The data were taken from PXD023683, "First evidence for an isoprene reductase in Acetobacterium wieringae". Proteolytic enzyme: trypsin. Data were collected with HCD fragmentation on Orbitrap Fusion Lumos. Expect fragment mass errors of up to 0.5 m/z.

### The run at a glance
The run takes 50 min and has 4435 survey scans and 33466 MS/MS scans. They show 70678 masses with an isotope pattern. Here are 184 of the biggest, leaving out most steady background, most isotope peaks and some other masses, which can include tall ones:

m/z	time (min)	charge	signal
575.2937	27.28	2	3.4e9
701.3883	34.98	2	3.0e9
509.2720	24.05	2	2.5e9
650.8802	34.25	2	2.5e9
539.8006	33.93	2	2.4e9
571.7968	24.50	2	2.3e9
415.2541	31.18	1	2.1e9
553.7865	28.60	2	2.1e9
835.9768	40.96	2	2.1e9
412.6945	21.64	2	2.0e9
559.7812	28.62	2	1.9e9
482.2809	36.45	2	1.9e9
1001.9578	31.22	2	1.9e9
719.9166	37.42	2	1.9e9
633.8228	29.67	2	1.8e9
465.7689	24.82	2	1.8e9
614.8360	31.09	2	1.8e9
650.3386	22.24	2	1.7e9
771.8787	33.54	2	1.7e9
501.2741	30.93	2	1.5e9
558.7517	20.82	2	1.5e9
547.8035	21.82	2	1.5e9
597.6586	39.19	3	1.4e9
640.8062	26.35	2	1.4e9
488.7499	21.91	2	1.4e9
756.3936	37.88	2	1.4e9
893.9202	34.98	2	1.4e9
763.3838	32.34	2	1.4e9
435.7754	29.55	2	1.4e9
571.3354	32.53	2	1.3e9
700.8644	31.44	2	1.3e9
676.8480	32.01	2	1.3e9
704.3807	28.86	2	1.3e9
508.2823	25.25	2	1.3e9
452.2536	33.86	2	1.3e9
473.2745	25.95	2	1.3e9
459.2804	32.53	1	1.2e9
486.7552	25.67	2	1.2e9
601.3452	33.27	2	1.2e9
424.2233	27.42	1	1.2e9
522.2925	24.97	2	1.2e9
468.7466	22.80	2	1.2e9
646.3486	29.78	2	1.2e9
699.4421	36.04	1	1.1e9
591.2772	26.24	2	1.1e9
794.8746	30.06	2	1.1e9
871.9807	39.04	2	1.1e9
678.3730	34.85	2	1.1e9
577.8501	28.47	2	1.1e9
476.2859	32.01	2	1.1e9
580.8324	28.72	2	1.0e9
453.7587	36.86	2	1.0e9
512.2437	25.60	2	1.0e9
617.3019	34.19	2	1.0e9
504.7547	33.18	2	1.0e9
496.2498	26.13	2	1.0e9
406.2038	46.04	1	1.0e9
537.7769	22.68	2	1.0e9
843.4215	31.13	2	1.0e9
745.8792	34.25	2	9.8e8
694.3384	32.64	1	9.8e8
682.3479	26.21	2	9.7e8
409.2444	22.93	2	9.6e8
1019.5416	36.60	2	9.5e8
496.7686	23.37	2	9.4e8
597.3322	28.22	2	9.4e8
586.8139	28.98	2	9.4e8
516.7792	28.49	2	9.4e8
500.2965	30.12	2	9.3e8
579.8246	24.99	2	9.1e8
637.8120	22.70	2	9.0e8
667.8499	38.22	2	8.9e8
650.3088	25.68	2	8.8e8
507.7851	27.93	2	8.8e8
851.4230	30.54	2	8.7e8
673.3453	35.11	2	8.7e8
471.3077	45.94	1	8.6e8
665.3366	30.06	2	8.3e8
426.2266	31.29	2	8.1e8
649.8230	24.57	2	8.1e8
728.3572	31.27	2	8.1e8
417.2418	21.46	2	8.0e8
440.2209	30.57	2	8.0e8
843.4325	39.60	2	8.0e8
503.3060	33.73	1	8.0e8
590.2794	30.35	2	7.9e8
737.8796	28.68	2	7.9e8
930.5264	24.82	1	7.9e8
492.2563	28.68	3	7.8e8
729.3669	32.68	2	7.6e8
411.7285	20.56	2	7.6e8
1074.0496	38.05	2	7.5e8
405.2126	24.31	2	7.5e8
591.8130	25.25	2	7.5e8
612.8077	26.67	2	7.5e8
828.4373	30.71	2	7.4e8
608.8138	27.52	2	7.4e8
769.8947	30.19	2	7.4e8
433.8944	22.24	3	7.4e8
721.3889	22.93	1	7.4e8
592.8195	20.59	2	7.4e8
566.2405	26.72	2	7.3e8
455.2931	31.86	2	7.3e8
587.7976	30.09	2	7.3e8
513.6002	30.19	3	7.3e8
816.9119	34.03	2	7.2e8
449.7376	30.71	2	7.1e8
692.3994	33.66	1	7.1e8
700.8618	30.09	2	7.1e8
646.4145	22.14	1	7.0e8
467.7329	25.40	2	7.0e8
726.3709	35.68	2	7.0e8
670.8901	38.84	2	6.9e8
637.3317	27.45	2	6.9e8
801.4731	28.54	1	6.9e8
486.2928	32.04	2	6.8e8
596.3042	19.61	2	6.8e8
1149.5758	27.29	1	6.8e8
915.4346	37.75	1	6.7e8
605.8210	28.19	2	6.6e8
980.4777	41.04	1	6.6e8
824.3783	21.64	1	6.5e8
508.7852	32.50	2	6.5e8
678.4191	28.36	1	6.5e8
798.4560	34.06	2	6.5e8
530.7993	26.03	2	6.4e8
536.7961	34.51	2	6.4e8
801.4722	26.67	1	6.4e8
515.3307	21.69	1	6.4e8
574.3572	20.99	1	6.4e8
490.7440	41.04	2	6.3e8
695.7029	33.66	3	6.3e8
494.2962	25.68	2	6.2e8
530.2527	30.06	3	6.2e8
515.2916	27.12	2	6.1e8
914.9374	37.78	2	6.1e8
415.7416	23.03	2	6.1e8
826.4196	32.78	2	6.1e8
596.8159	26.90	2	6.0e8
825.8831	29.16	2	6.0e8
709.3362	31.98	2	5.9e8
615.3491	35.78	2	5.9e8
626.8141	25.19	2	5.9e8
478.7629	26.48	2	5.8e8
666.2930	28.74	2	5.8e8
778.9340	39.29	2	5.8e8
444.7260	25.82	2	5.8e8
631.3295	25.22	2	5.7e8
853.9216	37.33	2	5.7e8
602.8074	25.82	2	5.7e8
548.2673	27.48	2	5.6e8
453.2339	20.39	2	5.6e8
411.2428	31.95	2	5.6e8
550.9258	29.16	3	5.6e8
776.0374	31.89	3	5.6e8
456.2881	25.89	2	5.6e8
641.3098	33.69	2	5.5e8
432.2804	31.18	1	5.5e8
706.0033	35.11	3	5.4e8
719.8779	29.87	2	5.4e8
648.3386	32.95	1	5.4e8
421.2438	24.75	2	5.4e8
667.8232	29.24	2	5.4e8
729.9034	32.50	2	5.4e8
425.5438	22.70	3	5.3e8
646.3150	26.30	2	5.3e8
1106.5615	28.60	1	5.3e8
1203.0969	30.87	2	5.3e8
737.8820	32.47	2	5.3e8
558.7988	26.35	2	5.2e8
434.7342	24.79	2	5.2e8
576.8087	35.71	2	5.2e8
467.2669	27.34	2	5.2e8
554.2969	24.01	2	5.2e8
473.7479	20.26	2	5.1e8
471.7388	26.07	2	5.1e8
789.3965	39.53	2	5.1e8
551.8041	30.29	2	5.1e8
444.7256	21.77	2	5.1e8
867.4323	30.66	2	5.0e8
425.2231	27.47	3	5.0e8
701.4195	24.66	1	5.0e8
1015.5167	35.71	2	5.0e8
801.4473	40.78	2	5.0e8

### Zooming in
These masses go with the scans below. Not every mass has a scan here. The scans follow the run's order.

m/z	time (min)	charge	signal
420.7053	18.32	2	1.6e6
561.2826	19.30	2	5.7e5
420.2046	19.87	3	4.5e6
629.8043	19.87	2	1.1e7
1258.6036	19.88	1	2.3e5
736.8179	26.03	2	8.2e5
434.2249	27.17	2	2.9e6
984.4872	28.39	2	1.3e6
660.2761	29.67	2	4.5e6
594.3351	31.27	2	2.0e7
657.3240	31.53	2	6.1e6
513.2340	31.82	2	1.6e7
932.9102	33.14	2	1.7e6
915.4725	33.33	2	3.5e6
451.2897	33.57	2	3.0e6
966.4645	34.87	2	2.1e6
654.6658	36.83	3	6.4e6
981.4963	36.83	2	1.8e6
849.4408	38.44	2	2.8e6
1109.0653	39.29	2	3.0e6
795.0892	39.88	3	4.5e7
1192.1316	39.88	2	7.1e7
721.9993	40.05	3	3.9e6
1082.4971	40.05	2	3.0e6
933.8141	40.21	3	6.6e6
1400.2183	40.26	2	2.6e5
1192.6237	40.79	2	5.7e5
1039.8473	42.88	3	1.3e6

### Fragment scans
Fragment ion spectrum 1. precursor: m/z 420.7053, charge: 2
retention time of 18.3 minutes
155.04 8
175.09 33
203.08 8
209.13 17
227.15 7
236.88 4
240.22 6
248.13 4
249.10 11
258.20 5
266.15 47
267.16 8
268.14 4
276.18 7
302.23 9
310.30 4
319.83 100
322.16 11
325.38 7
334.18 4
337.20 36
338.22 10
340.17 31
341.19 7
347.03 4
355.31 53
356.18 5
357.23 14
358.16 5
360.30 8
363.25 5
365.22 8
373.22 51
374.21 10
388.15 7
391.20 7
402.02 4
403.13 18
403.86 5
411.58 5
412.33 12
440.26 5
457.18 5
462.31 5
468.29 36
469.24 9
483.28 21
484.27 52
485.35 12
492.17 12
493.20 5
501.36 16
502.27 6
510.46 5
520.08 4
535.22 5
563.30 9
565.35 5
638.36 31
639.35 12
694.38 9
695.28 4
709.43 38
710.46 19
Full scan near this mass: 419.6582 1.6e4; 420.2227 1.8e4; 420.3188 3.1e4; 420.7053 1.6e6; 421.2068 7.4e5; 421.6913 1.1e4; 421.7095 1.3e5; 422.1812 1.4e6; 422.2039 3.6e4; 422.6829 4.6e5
Hits: {"MAHQPEK": "99%"}
Fragment ions:
a2: 175.09
b2: 203.08
y2-H2O: 258.20
y2: 276.18
y5(2+): 319.83
b3-H2O: 322.16
b3: 340.17
y6(2+): 355.31
y3: 373.22
y3 iso1: 374.21
a4: 440.26
b4: 468.29
b4 iso1: 469.24
y4-H2O: 483.28
y4: 501.36
y4 iso1: 502.27
b5: 565.35
y5: 638.36
y5 iso1: 639.35
b6: 694.38
b6 iso1: 695.28
y6: 709.43
y6 iso1: 710.46

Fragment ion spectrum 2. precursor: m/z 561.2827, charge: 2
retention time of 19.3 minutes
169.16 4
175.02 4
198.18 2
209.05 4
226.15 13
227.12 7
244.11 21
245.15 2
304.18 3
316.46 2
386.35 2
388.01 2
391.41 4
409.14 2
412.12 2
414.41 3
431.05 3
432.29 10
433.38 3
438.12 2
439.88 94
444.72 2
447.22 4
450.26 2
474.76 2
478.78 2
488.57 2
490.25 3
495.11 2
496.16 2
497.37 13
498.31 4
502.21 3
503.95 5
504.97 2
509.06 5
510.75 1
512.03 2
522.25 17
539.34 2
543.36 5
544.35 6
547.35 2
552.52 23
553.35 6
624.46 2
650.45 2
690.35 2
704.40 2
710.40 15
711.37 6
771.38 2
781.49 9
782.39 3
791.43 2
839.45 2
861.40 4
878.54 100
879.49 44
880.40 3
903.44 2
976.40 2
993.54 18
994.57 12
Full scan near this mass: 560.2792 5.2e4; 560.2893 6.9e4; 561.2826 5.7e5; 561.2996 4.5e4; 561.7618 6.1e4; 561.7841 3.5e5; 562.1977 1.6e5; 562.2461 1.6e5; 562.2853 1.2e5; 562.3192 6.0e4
Hits: {"KDPAYDKER": "99%"}
Fragment ions:
y1: 175.02
b2-H2O: 226.15
b2: 244.11
y2: 304.18
y6(2+): 391.41
y3-H2O: 414.41
y3: 432.29
y3 iso1: 433.38
y7(2+): 439.88
y8(2+): 497.37
precursor-H2O(2+): 552.52
b6: 690.35
y5: 710.40
y5 iso1: 711.37
y6: 781.49
y6 iso1: 782.39
y7-NH3: 861.40
y7: 878.54
y7 iso1: 879.49
y8-NH3: 976.40
y8: 993.54
y8 iso1: 994.57

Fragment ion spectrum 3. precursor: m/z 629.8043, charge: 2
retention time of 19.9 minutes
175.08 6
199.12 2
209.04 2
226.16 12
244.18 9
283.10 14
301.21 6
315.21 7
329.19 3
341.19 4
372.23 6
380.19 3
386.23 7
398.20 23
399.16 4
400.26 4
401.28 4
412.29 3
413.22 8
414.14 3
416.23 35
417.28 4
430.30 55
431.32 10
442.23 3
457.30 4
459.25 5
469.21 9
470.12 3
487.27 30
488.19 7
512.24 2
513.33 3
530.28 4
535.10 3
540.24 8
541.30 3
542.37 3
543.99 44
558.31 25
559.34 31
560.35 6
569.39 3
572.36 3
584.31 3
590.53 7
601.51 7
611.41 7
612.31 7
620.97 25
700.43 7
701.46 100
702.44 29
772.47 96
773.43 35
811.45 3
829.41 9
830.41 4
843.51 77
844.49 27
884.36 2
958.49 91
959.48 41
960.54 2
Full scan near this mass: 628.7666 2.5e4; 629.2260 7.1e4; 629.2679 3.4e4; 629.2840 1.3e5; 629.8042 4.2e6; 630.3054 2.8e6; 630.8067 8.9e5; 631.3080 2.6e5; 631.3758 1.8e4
Hits: {"GDKDAAAAEPASR": "99%"}
Fragment ions:
y1: 175.08
y2-H2O: 244.18
b3-H2O: 283.10
b3: 301.21
b4-H2O: 398.20
y4-H2O: 412.29
y4-NH3 or y9-H2O(2+): 413.22
b4: 416.23
b4 iso1: 417.28
y4: 430.30
y4 iso1: 431.32
a5: 459.25
b5-H2O: 469.21
b5-H2O iso1: 470.12
b5: 487.27
b5 iso1: 488.19
a6: 530.28
b6-H2O: 540.24
y11(2+): 543.99
b6: 558.31
y5: 559.34
y5 iso1: 560.35
b7-H2O: 611.41
precursor-H2O(2+): 620.97
b8: 700.43
y7: 701.46
y7 iso1: 702.44
y8: 772.47
y8 iso1: 773.43
b9-H2O: 811.45
b9: 829.41
b9 iso1: 830.41
y9: 843.51
y9 iso1: 844.49
y10: 958.49
y10 iso1: 959.48

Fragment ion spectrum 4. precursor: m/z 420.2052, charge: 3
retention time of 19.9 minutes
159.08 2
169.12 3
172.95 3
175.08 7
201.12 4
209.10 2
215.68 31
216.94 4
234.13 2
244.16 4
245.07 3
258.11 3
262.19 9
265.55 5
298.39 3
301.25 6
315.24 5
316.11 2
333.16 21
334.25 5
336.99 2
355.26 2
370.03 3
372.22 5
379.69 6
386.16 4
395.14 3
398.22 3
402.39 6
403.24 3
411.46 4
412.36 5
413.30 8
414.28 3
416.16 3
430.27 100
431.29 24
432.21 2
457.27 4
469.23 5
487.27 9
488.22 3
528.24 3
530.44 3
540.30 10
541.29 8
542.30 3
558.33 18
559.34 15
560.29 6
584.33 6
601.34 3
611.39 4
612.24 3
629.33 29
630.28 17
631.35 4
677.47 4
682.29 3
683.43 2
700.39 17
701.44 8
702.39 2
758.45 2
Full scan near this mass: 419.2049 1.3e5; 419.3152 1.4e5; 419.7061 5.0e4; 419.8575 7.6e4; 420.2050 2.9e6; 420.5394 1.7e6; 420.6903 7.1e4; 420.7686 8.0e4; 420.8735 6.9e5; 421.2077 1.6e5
The same neutral mass as scan 3, at another charge and at about the same time. The peaks in common include that scan's b3, b4, b5, b6, b8, y1, y4 and y5.
Hits: {"GDKDAAAAEPASR": "99%"}
Fragment ions:
y1: 175.08
y4(2+): 215.68
y2: 262.19
b3: 301.25
y3: 333.16
b4-H2O: 398.22
b4: 416.16
y4: 430.27
y4 iso1: 431.29
b5-H2O: 469.23
b5: 487.27
b5 iso1: 488.22
b6-H2O: 540.30
b6: 558.33
y5: 559.34
y5 iso1: 560.29
b7: 629.33
b8: 700.39

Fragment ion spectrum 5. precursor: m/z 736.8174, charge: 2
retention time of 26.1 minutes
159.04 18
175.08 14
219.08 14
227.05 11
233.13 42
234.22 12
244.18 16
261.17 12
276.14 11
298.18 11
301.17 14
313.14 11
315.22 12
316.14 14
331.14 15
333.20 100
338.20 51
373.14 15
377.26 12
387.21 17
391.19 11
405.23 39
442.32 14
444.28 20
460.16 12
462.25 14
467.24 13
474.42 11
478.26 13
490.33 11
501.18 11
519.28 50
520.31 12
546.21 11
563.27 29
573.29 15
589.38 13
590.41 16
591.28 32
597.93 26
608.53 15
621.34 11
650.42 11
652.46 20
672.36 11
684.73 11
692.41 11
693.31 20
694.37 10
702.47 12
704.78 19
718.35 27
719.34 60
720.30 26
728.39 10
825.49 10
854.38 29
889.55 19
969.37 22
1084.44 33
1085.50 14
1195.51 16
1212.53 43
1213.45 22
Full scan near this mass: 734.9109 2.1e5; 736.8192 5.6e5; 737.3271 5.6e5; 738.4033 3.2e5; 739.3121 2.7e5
Hits: {"FIQDDSDNAEYR": "99%"}
Fragment ions:
y1: 175.08
a2: 233.13
b2: 261.17
y2: 338.20
y3: 467.24
a5: 591.28
y5: 652.46
y7: 854.38
y8: 969.37
y9: 1084.44
y9 iso1: 1085.50
y10-NH3: 1195.51
y10: 1212.53
y10 iso1: 1213.45

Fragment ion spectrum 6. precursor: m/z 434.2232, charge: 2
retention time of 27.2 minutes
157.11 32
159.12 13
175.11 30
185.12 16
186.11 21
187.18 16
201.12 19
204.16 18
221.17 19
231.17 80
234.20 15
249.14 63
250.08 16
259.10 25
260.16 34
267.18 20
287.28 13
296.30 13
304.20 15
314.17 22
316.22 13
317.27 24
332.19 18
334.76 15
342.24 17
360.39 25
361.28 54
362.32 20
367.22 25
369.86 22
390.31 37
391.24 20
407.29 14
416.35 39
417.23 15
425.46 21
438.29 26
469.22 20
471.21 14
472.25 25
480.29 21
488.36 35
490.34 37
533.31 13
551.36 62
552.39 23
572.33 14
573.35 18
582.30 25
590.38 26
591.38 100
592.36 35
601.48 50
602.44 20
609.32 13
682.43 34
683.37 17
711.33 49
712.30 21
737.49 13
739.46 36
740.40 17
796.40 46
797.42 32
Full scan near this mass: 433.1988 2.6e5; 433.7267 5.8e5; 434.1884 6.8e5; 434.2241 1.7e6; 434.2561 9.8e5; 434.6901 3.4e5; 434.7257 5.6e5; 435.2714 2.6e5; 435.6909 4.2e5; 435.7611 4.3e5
Hits: {"AGGMAYGIK": "99%"}
Fragment ions:
b3: 186.11
y2: 260.16
y3: 317.27
precursor-H2O(2+): 425.46
y4: 480.29
b6-H2O: 533.31
y5: 551.36
y5 iso1: 552.39
b7-H2O: 590.38
y6: 682.43
y6 iso1: 683.37
y7: 739.46
y7 iso1: 740.40
y8: 796.40

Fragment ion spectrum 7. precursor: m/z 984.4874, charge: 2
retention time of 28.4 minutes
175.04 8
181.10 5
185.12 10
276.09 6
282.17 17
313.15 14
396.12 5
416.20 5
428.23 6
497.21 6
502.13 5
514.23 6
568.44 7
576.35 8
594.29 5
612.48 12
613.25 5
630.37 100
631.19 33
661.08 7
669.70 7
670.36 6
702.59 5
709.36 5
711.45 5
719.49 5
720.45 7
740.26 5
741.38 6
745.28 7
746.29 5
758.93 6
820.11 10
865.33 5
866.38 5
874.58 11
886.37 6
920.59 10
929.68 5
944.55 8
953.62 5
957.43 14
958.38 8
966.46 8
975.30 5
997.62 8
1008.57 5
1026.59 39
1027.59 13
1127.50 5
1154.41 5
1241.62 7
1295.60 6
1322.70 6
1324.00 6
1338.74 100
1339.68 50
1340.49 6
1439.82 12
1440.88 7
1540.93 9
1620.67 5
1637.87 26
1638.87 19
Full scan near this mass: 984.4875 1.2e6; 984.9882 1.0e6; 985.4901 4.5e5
Hits: {"TTQPTTPNTPALDPQETR": "99%"}
Fragment ions:
y1 or a2: 175.04
b2-H2O: 185.12
y2: 276.09
b3-H2O: 313.15
b4: 428.23
y5 or b6: 630.37
b7-H2O: 709.36
y13-H2O(2+): 711.45
y13(2+): 720.45
y6: 745.28
y16-H2O(2+): 874.58
y8: 929.68
y9-H2O: 1008.57
y9: 1026.59
y9 iso1: 1027.59
y10: 1127.50
y11: 1241.62
y12: 1338.74
y12 iso1: 1339.68
y13: 1439.82
y13 iso1: 1440.88
y14: 1540.93
y15: 1637.87
y15 iso1: 1638.87

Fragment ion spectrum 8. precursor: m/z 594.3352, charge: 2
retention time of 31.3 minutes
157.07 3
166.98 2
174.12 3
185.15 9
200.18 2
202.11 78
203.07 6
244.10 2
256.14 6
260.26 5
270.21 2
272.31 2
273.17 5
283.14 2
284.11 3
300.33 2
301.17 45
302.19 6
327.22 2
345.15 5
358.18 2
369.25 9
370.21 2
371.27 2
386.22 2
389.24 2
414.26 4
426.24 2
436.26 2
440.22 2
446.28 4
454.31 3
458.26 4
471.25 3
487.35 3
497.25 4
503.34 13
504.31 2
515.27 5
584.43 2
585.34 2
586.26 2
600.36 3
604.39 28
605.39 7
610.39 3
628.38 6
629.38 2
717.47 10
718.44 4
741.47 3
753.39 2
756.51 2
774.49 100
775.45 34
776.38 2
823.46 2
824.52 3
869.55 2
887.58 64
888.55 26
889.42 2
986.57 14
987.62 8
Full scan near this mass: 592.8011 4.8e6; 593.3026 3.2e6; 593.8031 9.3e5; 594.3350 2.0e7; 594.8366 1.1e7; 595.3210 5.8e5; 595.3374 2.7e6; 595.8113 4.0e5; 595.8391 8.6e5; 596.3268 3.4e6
Hits: {"SNVIGITGGEIK": "99%"}
Fragment ions:
a2: 174.12
b2-NH3: 185.15
b2: 202.11
y2: 260.26
a3: 273.17
b3-NH3: 284.11
b3: 301.17
a4: 386.22
y3: 389.24
b4: 414.26
y4: 446.28
b5-NH3: 454.31
b5: 471.25
y5: 503.34
y5 iso1: 504.31
b6: 584.43
y6: 604.39
y6 iso1: 605.39
y7: 717.47
y7 iso1: 718.44
y8-H2O: 756.51
y8: 774.49
y8 iso1: 775.45
y9-H2O: 869.55
y9: 887.58
y9 iso1: 888.55
y10: 986.57
y10 iso1: 987.62

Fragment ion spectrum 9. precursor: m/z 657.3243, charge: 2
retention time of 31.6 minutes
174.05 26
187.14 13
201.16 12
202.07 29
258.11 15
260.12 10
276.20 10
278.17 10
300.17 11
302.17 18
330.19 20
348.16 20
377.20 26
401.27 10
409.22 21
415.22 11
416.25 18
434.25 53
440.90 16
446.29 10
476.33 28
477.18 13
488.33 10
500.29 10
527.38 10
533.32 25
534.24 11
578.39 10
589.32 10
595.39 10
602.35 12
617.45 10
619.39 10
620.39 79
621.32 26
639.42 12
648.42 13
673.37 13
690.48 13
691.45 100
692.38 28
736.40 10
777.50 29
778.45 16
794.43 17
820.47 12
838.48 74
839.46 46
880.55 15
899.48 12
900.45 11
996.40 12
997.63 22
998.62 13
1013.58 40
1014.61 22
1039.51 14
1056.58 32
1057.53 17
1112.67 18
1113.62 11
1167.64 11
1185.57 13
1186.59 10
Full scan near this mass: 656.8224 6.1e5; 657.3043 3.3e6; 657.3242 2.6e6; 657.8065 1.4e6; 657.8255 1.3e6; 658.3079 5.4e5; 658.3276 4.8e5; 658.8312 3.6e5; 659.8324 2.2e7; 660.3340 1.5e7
Hits: {"NSDGYSTIVVMK": "99%"}
Fragment ions:
a2: 174.05
b2: 202.07
y2-H2O: 260.12
y2: 278.17
b3-NH3: 300.17
y3: 377.20
y4: 476.33
y5: 589.32
precursor-H2O(2+): 648.42
y6: 690.48
y7: 777.50
y7 iso1: 778.45
b8-H2O: 820.47
b8: 838.48
b8 iso1: 839.46
y9: 997.63
y9 iso1: 998.62
y10: 1112.67
y10 iso1: 1113.62
b11: 1167.64

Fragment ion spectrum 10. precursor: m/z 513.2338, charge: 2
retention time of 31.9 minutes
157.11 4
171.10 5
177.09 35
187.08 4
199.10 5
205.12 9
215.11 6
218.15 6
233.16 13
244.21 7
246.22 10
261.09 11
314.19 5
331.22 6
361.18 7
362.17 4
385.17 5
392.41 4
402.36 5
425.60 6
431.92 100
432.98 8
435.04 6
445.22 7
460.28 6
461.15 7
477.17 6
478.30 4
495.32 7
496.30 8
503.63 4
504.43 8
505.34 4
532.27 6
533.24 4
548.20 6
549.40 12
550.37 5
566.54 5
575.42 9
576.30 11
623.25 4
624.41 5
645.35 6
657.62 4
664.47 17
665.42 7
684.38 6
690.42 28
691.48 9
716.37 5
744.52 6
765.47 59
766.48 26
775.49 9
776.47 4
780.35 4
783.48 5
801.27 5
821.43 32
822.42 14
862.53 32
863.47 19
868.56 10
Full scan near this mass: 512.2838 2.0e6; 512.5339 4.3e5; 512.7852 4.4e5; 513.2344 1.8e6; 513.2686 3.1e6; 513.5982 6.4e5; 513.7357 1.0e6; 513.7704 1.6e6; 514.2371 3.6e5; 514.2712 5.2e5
Hits: {"GFMDDVDVK": "99%"}
Fragment ions:
a2: 177.09
b2-H2O: 187.08
b2: 205.12
y2: 246.22
y3: 361.18
y4: 460.28
b5-H2O: 548.20
y5: 575.42
y6: 690.42
y6 iso1: 691.48
b7: 780.35
y7: 821.43
y7 iso1: 822.42

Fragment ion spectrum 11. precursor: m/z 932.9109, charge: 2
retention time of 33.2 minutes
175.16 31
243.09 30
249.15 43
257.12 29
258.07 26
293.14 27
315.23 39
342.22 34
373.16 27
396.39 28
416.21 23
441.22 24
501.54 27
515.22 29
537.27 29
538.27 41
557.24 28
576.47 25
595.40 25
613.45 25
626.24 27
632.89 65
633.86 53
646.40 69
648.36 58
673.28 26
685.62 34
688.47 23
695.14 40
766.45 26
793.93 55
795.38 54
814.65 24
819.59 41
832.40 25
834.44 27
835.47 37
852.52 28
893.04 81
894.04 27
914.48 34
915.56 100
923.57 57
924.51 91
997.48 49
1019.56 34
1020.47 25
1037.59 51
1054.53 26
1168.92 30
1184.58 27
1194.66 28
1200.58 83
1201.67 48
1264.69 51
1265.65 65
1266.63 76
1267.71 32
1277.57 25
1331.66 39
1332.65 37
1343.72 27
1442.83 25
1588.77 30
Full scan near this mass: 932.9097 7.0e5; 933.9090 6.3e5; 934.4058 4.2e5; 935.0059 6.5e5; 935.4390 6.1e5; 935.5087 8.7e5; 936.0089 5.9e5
Hits: {"LYEQMYNQFNNMNR": "99%"}
Fragment ions:
y1: 175.16
a2: 249.15
y5: 648.36
y6: 795.38
y7: 923.57
y8: 1037.59
y9: 1200.58
y9 iso1: 1201.67
y10: 1331.66
y10 iso1: 1332.65
y12: 1588.77

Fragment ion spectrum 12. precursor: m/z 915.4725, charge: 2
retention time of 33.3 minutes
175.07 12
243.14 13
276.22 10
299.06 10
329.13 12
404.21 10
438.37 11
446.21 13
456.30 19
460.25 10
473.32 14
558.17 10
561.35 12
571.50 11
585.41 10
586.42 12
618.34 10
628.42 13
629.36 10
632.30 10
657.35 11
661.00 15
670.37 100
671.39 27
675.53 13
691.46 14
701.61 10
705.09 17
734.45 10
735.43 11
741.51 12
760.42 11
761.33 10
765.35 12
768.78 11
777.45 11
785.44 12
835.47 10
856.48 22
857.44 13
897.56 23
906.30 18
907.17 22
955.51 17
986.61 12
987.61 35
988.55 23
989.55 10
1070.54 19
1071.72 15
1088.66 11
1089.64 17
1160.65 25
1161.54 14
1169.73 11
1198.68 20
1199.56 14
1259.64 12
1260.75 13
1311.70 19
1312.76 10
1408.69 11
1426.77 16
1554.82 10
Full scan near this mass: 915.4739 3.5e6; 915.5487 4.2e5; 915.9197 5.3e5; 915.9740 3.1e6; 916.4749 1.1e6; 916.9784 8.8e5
Hits: {"KFQDIQDVADPVELGR": "99%"}
Fragment ions:
y1: 175.07
b2: 276.22
b3: 404.21
y4-H2O: 456.30
b5: 632.30
y6: 670.37
y6 iso1: 671.39
b6: 760.42
y7: 785.44
y8: 856.48
y9: 955.51
y10: 1070.54
y10 iso1: 1071.72
b10: 1160.65
b10 iso1: 1161.54
y11: 1198.68
y11 iso1: 1199.56
y12: 1311.70
y12 iso1: 1312.76
y13-H2O: 1408.69
y13: 1426.77
y14: 1554.82

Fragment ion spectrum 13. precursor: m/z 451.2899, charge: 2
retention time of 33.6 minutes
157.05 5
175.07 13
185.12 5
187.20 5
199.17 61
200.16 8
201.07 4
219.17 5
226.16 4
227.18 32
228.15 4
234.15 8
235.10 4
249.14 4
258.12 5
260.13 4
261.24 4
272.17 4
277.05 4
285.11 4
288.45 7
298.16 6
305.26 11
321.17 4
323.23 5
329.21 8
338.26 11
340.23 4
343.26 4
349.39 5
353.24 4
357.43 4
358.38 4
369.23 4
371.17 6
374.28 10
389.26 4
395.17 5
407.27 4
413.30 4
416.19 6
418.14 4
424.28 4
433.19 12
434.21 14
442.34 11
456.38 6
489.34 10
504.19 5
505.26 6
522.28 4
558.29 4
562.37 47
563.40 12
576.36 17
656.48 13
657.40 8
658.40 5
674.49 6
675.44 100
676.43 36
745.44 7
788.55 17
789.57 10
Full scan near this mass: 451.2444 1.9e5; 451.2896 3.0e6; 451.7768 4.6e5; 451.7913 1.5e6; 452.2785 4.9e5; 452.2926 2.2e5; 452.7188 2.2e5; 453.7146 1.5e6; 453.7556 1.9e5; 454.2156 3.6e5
Hits: {"LLLGSLASK": "95%"}
Fragment ions:
a2: 199.17
b2: 227.18
y2: 234.15
y3: 305.26
y7-H2O(2+): 329.21
y7(2+): 338.26
b3: 340.23
precursor-H2O(2+): 442.34
a5: 456.38
y5: 505.26
y6: 562.37
y6 iso1: 563.40
y7: 675.44
y7 iso1: 676.43
y8: 788.55
y8 iso1: 789.57

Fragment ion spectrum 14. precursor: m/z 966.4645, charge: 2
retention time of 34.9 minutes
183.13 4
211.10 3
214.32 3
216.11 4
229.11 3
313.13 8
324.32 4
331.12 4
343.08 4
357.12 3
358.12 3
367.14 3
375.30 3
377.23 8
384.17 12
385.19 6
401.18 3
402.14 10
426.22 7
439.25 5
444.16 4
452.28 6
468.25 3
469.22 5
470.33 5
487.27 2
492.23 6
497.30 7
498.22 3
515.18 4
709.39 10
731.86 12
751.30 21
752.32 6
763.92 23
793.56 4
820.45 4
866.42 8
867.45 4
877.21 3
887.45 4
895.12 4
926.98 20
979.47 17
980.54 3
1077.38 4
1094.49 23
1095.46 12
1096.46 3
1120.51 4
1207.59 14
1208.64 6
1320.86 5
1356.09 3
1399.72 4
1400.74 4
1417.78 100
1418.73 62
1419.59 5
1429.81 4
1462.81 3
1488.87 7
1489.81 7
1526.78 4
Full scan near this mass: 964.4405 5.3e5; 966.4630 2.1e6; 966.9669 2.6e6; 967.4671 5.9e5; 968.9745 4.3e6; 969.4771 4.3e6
Hits: {"IDNTAPLIDLDSGDDTTR": "99%"}
Fragment ions:
b2-H2O: 211.10
b2: 229.11
b3: 343.08
y3: 377.23
b4-H2O: 426.22
b4: 444.16
a5: 487.27
y4: 492.23
b5-H2O: 497.30
b5: 515.18
y13(2+): 709.39
y7: 751.30
y7 iso1: 752.32
b8-H2O: 820.45
y8: 866.42
y8 iso1: 867.45
y9: 979.47
y9 iso1: 980.54
y10-NH3: 1077.38
y10: 1094.49
y10 iso1: 1095.46
y11: 1207.59
y11 iso1: 1208.64
y13-H2O: 1399.72
y13-NH3: 1400.74
y13: 1417.78
y13 iso1: 1418.73
y14: 1488.87
y14 iso1: 1489.81

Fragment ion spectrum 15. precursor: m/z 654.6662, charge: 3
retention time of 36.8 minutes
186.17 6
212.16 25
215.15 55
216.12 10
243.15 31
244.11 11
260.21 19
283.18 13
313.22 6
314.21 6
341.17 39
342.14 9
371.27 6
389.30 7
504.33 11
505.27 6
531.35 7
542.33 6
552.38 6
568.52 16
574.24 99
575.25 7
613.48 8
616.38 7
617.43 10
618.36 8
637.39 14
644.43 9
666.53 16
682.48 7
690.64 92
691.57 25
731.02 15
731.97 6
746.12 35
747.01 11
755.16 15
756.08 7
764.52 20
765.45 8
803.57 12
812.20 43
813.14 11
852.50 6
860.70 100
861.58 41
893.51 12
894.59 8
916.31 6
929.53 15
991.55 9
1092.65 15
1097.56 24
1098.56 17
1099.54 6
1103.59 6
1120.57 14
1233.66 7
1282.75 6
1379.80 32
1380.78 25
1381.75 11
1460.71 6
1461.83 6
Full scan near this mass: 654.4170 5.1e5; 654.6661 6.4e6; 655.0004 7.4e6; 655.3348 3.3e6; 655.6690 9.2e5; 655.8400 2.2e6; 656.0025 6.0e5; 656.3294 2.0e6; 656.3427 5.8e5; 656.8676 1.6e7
Hits: {"LEPNEPGKGFEFLDEIK": "99%"}
Fragment ions:
a2: 215.15
b2: 243.15
y2: 260.21
y3-H2O: 371.27
y3: 389.30
y4: 504.33
y15(3+): 574.24
y10(2+): 613.48
y5: 617.43
y12(2+): 690.64
y13-H2O(2+): 746.12
y13(2+): 755.16
y6: 764.52
y6 iso1: 765.45
y14(2+): 812.20
y15(2+): 860.70
y7: 893.51
y7 iso1: 894.59
y9: 1097.56
y9 iso1: 1098.56
y11: 1282.75
y12: 1379.80
y12 iso1: 1380.78

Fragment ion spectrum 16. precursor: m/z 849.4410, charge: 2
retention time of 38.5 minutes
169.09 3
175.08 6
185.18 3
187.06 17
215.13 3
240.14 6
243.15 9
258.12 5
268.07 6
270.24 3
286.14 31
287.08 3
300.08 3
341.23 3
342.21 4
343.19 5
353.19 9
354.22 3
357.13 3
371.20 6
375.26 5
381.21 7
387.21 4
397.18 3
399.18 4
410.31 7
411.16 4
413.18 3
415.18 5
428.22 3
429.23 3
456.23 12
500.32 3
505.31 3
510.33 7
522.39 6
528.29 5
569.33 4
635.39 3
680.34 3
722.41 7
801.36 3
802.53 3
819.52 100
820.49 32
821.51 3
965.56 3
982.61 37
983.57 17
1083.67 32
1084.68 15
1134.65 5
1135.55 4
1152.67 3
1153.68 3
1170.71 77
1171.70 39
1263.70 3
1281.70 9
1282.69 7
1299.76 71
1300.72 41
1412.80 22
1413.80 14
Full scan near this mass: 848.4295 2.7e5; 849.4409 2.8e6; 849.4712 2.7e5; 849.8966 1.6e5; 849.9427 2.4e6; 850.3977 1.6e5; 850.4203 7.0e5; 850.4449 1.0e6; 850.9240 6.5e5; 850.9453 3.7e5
Hits: {"EGVIESTYPSIFTVR": "99%"}
Fragment ions:
b2-H2O: 169.09
y1: 175.08
b2: 187.06
a3: 258.12
b3: 286.14
a4: 371.20
y3: 375.26
b4-H2O: 381.21
b4: 399.18
y7(2+): 410.31
a5: 500.32
y4-NH3: 505.31
b5-H2O: 510.33
y4: 522.39
b5: 528.29
y5: 635.39
y6: 722.41
y7: 819.52
y7 iso1: 820.49
y8-NH3: 965.56
y8: 982.61
y8 iso1: 983.57
y9: 1083.67
y9 iso1: 1084.68
y10-H2O: 1152.67
y10: 1170.71
y10 iso1: 1171.70
y11-H2O: 1281.70
y11: 1299.76
y11 iso1: 1300.72
y12: 1412.80
y12 iso1: 1413.80

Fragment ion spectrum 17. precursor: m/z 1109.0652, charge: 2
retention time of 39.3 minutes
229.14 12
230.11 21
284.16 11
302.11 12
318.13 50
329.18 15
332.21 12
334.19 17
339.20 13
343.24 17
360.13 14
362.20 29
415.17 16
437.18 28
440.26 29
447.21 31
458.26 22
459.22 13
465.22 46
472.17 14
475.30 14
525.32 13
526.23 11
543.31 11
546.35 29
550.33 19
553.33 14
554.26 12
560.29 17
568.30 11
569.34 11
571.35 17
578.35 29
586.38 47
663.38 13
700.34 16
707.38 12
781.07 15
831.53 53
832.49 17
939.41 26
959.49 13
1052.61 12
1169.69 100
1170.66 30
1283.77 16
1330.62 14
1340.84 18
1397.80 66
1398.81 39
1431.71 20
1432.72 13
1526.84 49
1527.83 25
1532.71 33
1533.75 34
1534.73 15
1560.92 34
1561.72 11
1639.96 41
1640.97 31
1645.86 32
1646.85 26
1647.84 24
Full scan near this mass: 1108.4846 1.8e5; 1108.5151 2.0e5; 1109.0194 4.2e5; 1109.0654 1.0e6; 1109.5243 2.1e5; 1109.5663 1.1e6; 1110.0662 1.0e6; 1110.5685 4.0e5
Hits: {"MDAFIIEGGNPLQGEVAISGAK": "99%"}
Fragment ions:
b2-H2O: 229.14
b2-NH3: 230.11
b3: 318.13
y4: 362.20
a4: 437.18
b4-H2O: 447.21
y5-NH3: 458.26
b4: 465.22
y5: 475.30
y6: 546.35
a5: 550.33
b5-H2O: 560.29
b5: 578.35
a6: 663.38
y9: 831.53
y9 iso1: 832.49
y10: 959.49
y12: 1169.69
y12 iso1: 1170.66
y13: 1283.77
y14: 1340.84
y15: 1397.80
y15 iso1: 1398.81
y16: 1526.84
y16 iso1: 1527.83
y17: 1639.96
y17 iso1: 1640.97

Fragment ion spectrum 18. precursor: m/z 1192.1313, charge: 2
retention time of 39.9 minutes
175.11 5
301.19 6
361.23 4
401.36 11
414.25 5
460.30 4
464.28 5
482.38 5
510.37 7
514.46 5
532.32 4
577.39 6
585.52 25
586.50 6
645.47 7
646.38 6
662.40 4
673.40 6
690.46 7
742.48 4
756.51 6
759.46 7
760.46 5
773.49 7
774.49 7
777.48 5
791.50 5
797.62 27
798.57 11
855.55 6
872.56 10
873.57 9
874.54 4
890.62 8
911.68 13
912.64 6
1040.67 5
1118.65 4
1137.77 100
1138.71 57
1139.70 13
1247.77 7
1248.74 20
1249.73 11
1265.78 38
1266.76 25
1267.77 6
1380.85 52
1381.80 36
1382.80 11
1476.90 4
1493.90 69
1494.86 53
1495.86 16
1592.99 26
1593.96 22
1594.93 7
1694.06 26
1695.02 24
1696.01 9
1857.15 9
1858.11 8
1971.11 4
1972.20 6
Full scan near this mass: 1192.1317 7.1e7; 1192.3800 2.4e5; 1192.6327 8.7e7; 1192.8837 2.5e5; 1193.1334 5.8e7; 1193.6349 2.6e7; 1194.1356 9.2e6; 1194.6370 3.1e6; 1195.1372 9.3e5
Hits: {"LLGENYTVLDQPENPDAILLR": "99%"}
Fragment ions:
y1: 175.11
y3: 401.36
b5-NH3: 510.37
y4: 514.46
y5: 585.52
y5 iso1: 586.50
a6: 662.40
b6-NH3: 673.40
b6: 690.46
b7-H2O: 773.49
b7-NH3: 774.49
b7: 791.50
y7: 797.62
y7 iso1: 798.57
b8-H2O: 872.56
b8: 890.62
y8: 911.68
y8 iso1: 912.64
y9: 1040.67
b10: 1118.65
y10: 1137.77
y10 iso1: 1138.71
y11-H2O: 1247.77
y11-NH3: 1248.74
y11-NH3 iso1: 1249.73
y11: 1265.78
y11 iso1: 1266.76
y12: 1380.85
y12 iso1: 1381.80
y13-NH3: 1476.90
y13: 1493.90
y13 iso1: 1494.86
y14: 1592.99
y14 iso1: 1593.96
y15: 1694.06
y15 iso1: 1695.02
y16: 1857.15
y16 iso1: 1858.11
y17: 1971.11
y17 iso1: 1972.20

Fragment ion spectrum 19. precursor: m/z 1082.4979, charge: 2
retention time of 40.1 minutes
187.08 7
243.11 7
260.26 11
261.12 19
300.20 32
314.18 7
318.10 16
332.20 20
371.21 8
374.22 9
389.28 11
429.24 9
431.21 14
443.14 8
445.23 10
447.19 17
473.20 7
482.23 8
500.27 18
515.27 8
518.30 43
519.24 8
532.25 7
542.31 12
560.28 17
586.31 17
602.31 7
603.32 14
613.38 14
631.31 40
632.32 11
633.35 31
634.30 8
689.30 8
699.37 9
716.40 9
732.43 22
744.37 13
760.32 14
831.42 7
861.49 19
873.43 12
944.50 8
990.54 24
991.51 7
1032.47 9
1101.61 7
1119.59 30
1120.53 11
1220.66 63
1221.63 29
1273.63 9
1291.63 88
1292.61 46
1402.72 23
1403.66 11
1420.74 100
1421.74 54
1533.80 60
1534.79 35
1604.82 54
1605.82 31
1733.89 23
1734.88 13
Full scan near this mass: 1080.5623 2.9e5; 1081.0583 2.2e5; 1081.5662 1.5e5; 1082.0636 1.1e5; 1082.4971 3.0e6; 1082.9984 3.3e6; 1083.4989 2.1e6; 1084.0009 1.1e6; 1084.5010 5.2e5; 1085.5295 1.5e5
Hits: {"IGEMEALEATEEEVDEEIK": "99%"}
Fragment ions:
y2-NH3: 243.11
y2: 260.26
b3: 300.20
y3-H2O: 371.21
y3: 389.28
b4: 431.21
y4-H2O: 500.27
y4: 518.30
y4 iso1: 519.24
a5: 532.25
b5-H2O: 542.31
b5: 560.28
a6: 603.32
b6-H2O: 613.38
b6: 631.31
b6 iso1: 632.32
y5: 633.35
y5 iso1: 634.30
a7: 716.40
y6: 732.43
b7: 744.37
y7: 861.49
b8: 873.43
b9: 944.50
y8: 990.54
y8 iso1: 991.51
y9-H2O: 1101.61
y9: 1119.59
y9 iso1: 1120.53
y10: 1220.66
y10 iso1: 1221.63
y11-H2O: 1273.63
y11: 1291.63
y11 iso1: 1292.61
y12-H2O: 1402.72
y12: 1420.74
y12 iso1: 1421.74
y13: 1533.80
y13 iso1: 1534.79
y14: 1604.82
y14 iso1: 1605.82
y15: 1733.89
y15 iso1: 1734.88

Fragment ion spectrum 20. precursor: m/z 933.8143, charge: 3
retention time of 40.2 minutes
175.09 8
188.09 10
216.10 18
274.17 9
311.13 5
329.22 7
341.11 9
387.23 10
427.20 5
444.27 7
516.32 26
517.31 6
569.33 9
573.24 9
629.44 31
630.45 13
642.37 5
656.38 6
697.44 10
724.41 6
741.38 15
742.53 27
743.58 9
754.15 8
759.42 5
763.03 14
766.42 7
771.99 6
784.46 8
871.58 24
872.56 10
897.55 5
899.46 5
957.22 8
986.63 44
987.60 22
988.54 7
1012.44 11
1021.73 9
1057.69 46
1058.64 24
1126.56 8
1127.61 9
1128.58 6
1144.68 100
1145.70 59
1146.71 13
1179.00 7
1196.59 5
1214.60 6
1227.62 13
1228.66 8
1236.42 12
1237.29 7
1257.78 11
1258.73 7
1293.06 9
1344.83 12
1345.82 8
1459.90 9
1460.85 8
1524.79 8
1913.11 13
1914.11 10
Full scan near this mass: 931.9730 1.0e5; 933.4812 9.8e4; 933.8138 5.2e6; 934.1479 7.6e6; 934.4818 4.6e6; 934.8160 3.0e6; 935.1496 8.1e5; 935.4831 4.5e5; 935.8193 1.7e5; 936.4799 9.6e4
Hits: {"NTLDESVKPAGDIDSLSADEIIEIVR": "99%"}
Fragment ions:
y1: 175.09
a2: 188.09
b2: 216.10
y2: 274.17
b3-H2O: 311.13
b3: 329.22
y3: 387.23
b4-NH3: 427.20
b4: 444.27
y4: 516.32
y4 iso1: 517.31
b5: 573.24
y5: 629.44
y5 iso1: 630.45
b6-H2O: 642.37
b7-H2O: 741.38
y6: 742.53
y6 iso1: 743.58
b7: 759.42
b15-H2O(2+): 763.03
b15(2+): 771.99
y7: 871.58
y7 iso1: 872.56
y18(2+): 957.22
y8: 986.63
y8 iso1: 987.60
y9: 1057.69
y9 iso1: 1058.64
y10-H2O: 1126.56
y10-NH3: 1127.61
y10-NH3 iso1: 1128.58
y10: 1144.68
y10 iso1: 1145.70
y22(2+): 1179.00
b12: 1227.62
b12 iso1: 1228.66
y23(2+): 1236.42
y11: 1257.78
y11 iso1: 1258.73
y24(2+): 1293.06
y12: 1344.83
y12 iso1: 1345.82
y13: 1459.90
y13 iso1: 1460.85
b15-H2O: 1524.79
y18: 1913.11
y18 iso1: 1914.11

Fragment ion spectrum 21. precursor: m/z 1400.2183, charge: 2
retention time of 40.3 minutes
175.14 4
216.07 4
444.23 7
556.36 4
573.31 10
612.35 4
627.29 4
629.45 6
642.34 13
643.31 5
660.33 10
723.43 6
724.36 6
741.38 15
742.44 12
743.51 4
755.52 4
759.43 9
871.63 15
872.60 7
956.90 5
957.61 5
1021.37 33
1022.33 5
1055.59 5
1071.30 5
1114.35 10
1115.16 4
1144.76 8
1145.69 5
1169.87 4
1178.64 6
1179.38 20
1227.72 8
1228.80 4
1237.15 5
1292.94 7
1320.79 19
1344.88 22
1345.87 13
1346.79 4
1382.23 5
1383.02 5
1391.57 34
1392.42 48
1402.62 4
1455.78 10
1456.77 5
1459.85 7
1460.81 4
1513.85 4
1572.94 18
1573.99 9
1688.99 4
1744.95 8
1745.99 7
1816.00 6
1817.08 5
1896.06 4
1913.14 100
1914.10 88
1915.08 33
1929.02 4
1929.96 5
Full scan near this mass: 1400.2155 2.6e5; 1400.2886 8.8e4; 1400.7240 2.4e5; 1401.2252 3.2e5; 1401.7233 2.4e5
Same neutral mass as scan 20, at another charge and at about the same time. The peaks in common include that scan's y5, y7, y10, y12, y13, y18, y22(2+) and y24(2+).
Hits: {"NTLDESVKPAGDIDSLSADEIIEIVR": "99%"}
Fragment ions:
y1: 175.14
b2: 216.07
b4: 444.23
b5-NH3: 556.36
b5: 573.31
y5-NH3: 612.35
y5: 629.45
b6-H2O: 642.34
b6: 660.33
b7-H2O: 741.38
b7: 759.43
y7: 871.63
y7 iso1: 872.60
y19(2+): 1021.37
b10: 1055.59
y21(2+): 1114.35
y10: 1144.76
y10 iso1: 1145.69
y22-H2O(2+): 1169.87
y22(2+): 1178.64
b12: 1227.72
b12 iso1: 1228.80
y24(2+): 1292.94
y12: 1344.88
y12 iso1: 1345.87
precursor-H2O(2+): 1391.57
b14: 1455.78
b14 iso1: 1456.77
y13: 1459.85
y13 iso1: 1460.81
y14: 1572.94
y14 iso1: 1573.99
y16: 1744.95
y16 iso1: 1745.99
y17: 1816.00
y17 iso1: 1817.08
y18-NH3: 1896.06
y18: 1913.14
y18 iso1: 1914.10
b19: 1929.02
b19 iso1: 1929.96

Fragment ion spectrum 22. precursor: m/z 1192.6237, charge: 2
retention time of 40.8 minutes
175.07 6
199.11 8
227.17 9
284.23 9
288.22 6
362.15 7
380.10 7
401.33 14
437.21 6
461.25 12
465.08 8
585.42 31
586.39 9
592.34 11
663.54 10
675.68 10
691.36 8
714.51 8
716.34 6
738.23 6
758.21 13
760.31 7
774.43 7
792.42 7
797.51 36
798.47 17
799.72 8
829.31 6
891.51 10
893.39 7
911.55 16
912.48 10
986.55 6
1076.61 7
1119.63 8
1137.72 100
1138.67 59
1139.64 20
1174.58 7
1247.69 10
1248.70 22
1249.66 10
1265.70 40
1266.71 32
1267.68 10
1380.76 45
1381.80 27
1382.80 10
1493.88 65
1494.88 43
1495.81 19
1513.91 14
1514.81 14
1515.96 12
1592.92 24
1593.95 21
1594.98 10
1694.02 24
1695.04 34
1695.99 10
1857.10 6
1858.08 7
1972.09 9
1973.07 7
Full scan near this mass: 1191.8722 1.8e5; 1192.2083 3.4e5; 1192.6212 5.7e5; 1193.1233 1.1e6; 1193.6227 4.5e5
Against scan 18, this peptide measures about 0.98 Da heavier. Recurring here: that scan's y8, y10, y11, y12, y13, y14, y15 and y16.
Hits: {"LLGEN[Deamidated]YTVLDQPENPDAILLR": "95%"}
Fragment ions:
y1: 175.07
a2: 199.11
b2: 227.17
b3: 284.23
y2: 288.22
y3: 401.33
y5: 585.42
y5 iso1: 586.39
b6: 691.36
b7-H2O: 774.43
b7: 792.42
y7: 797.51
y7 iso1: 798.47
b8: 891.51
y8: 911.55
y8 iso1: 912.48
b10: 1119.63
y10: 1137.72
y10 iso1: 1138.67
b11: 1247.69
y11-NH3: 1248.70
y11-NH3 iso1: 1249.66
y11: 1265.70
y11 iso1: 1266.71
y12: 1380.76
y12 iso1: 1381.80
y13: 1493.88
y13 iso1: 1494.88
y14: 1592.92
y14 iso1: 1593.95
y15: 1694.02
y16: 1857.10
y16 iso1: 1858.08
y17: 1972.09
y17 iso1: 1973.07

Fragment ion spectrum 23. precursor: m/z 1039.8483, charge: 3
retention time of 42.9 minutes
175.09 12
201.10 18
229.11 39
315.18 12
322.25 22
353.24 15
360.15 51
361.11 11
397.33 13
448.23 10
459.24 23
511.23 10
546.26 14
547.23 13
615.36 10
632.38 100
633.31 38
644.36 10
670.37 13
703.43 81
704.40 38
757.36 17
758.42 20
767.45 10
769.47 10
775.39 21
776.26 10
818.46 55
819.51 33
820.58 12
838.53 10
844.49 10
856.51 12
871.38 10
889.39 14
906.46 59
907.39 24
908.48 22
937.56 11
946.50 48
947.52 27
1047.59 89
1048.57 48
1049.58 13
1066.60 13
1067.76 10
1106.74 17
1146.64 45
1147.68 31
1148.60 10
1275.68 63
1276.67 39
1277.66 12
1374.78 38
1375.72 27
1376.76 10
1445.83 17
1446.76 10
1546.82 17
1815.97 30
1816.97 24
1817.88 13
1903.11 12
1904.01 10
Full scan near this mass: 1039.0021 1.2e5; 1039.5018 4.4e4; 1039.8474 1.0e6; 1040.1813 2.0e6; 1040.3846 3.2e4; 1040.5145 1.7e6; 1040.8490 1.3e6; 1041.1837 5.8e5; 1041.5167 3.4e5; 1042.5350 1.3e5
Hits: {"DIMVSDNMPVLSPTATAVEVTQDAPNVFR": "99%"}
Fragment ions:
y1: 175.09
a2: 201.10
b2: 229.11
y2: 322.25
b3: 360.15
b3 iso1: 361.11
b4: 459.24
b5: 546.26
y5-NH3: 615.36
y5: 632.38
y5 iso1: 633.31
y6: 703.43
y6 iso1: 704.40
b7-H2O: 757.36
b7-NH3: 758.42
b7: 775.39
b7 iso1: 776.26
y7: 818.46
y7 iso1: 819.51
b8-NH3: 889.39
b8: 906.46
b8 iso1: 907.39
y8: 946.50
y8 iso1: 947.52
y9: 1047.59
y9 iso1: 1048.57
y21(2+): 1106.74
y10: 1146.64
y10 iso1: 1147.68
y11: 1275.68
y11 iso1: 1276.67
y12: 1374.78
y12 iso1: 1375.72
y13: 1445.83
y13 iso1: 1446.76
y14: 1546.82
y17: 1815.97
y17 iso1: 1816.97
y18: 1903.11
y18 iso1: 1904.01

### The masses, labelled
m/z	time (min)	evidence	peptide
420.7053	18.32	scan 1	MAHQPEK
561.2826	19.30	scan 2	KDPAYDKER
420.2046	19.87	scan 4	GDKDAAAAEPASR
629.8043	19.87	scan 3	GDKDAAAAEPASR
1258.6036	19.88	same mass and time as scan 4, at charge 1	GDKDAAAAEPASR
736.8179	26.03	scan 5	FIQDDSDNAEYR
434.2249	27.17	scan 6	AGGMAYGIK
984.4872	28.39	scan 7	TTQPTTPNTPALDPQETR
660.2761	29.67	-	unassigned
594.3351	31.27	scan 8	SNVIGITGGEIK
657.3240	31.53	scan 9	NSDGYSTIVVMK
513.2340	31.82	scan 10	GFMDDVDVK
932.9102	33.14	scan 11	LYEQMYNQFNNMNR
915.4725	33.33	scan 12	KFQDIQDVADPVELGR
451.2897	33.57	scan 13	LLLGSLASK
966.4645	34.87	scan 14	IDNTAPLIDLDSGDDTTR
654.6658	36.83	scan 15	LEPNEPGKGFEFLDEIK
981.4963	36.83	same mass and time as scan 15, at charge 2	LEPNEPGKGFEFLDEIK
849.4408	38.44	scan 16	EGVIESTYPSIFTVR
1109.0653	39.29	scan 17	MDAFIIEGGNPLQGEVAISGAK
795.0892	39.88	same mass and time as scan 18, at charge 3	LLGENYTVLDQPENPDAILLR
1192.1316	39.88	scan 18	LLGENYTVLDQPENPDAILLR
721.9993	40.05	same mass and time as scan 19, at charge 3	IGEMEALEATEEEVDEEIK
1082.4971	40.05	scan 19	IGEMEALEATEEEVDEEIK
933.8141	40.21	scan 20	NTLDESVKPAGDIDSLSADEIIEIVR
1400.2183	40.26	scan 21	NTLDESVKPAGDIDSLSADEIIEIVR
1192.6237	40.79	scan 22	LLGEN[Deamidated]YTVLDQPENPDAILLR
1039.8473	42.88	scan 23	DIMVSDNMPVLSPTATAVEVTQDAPNVFR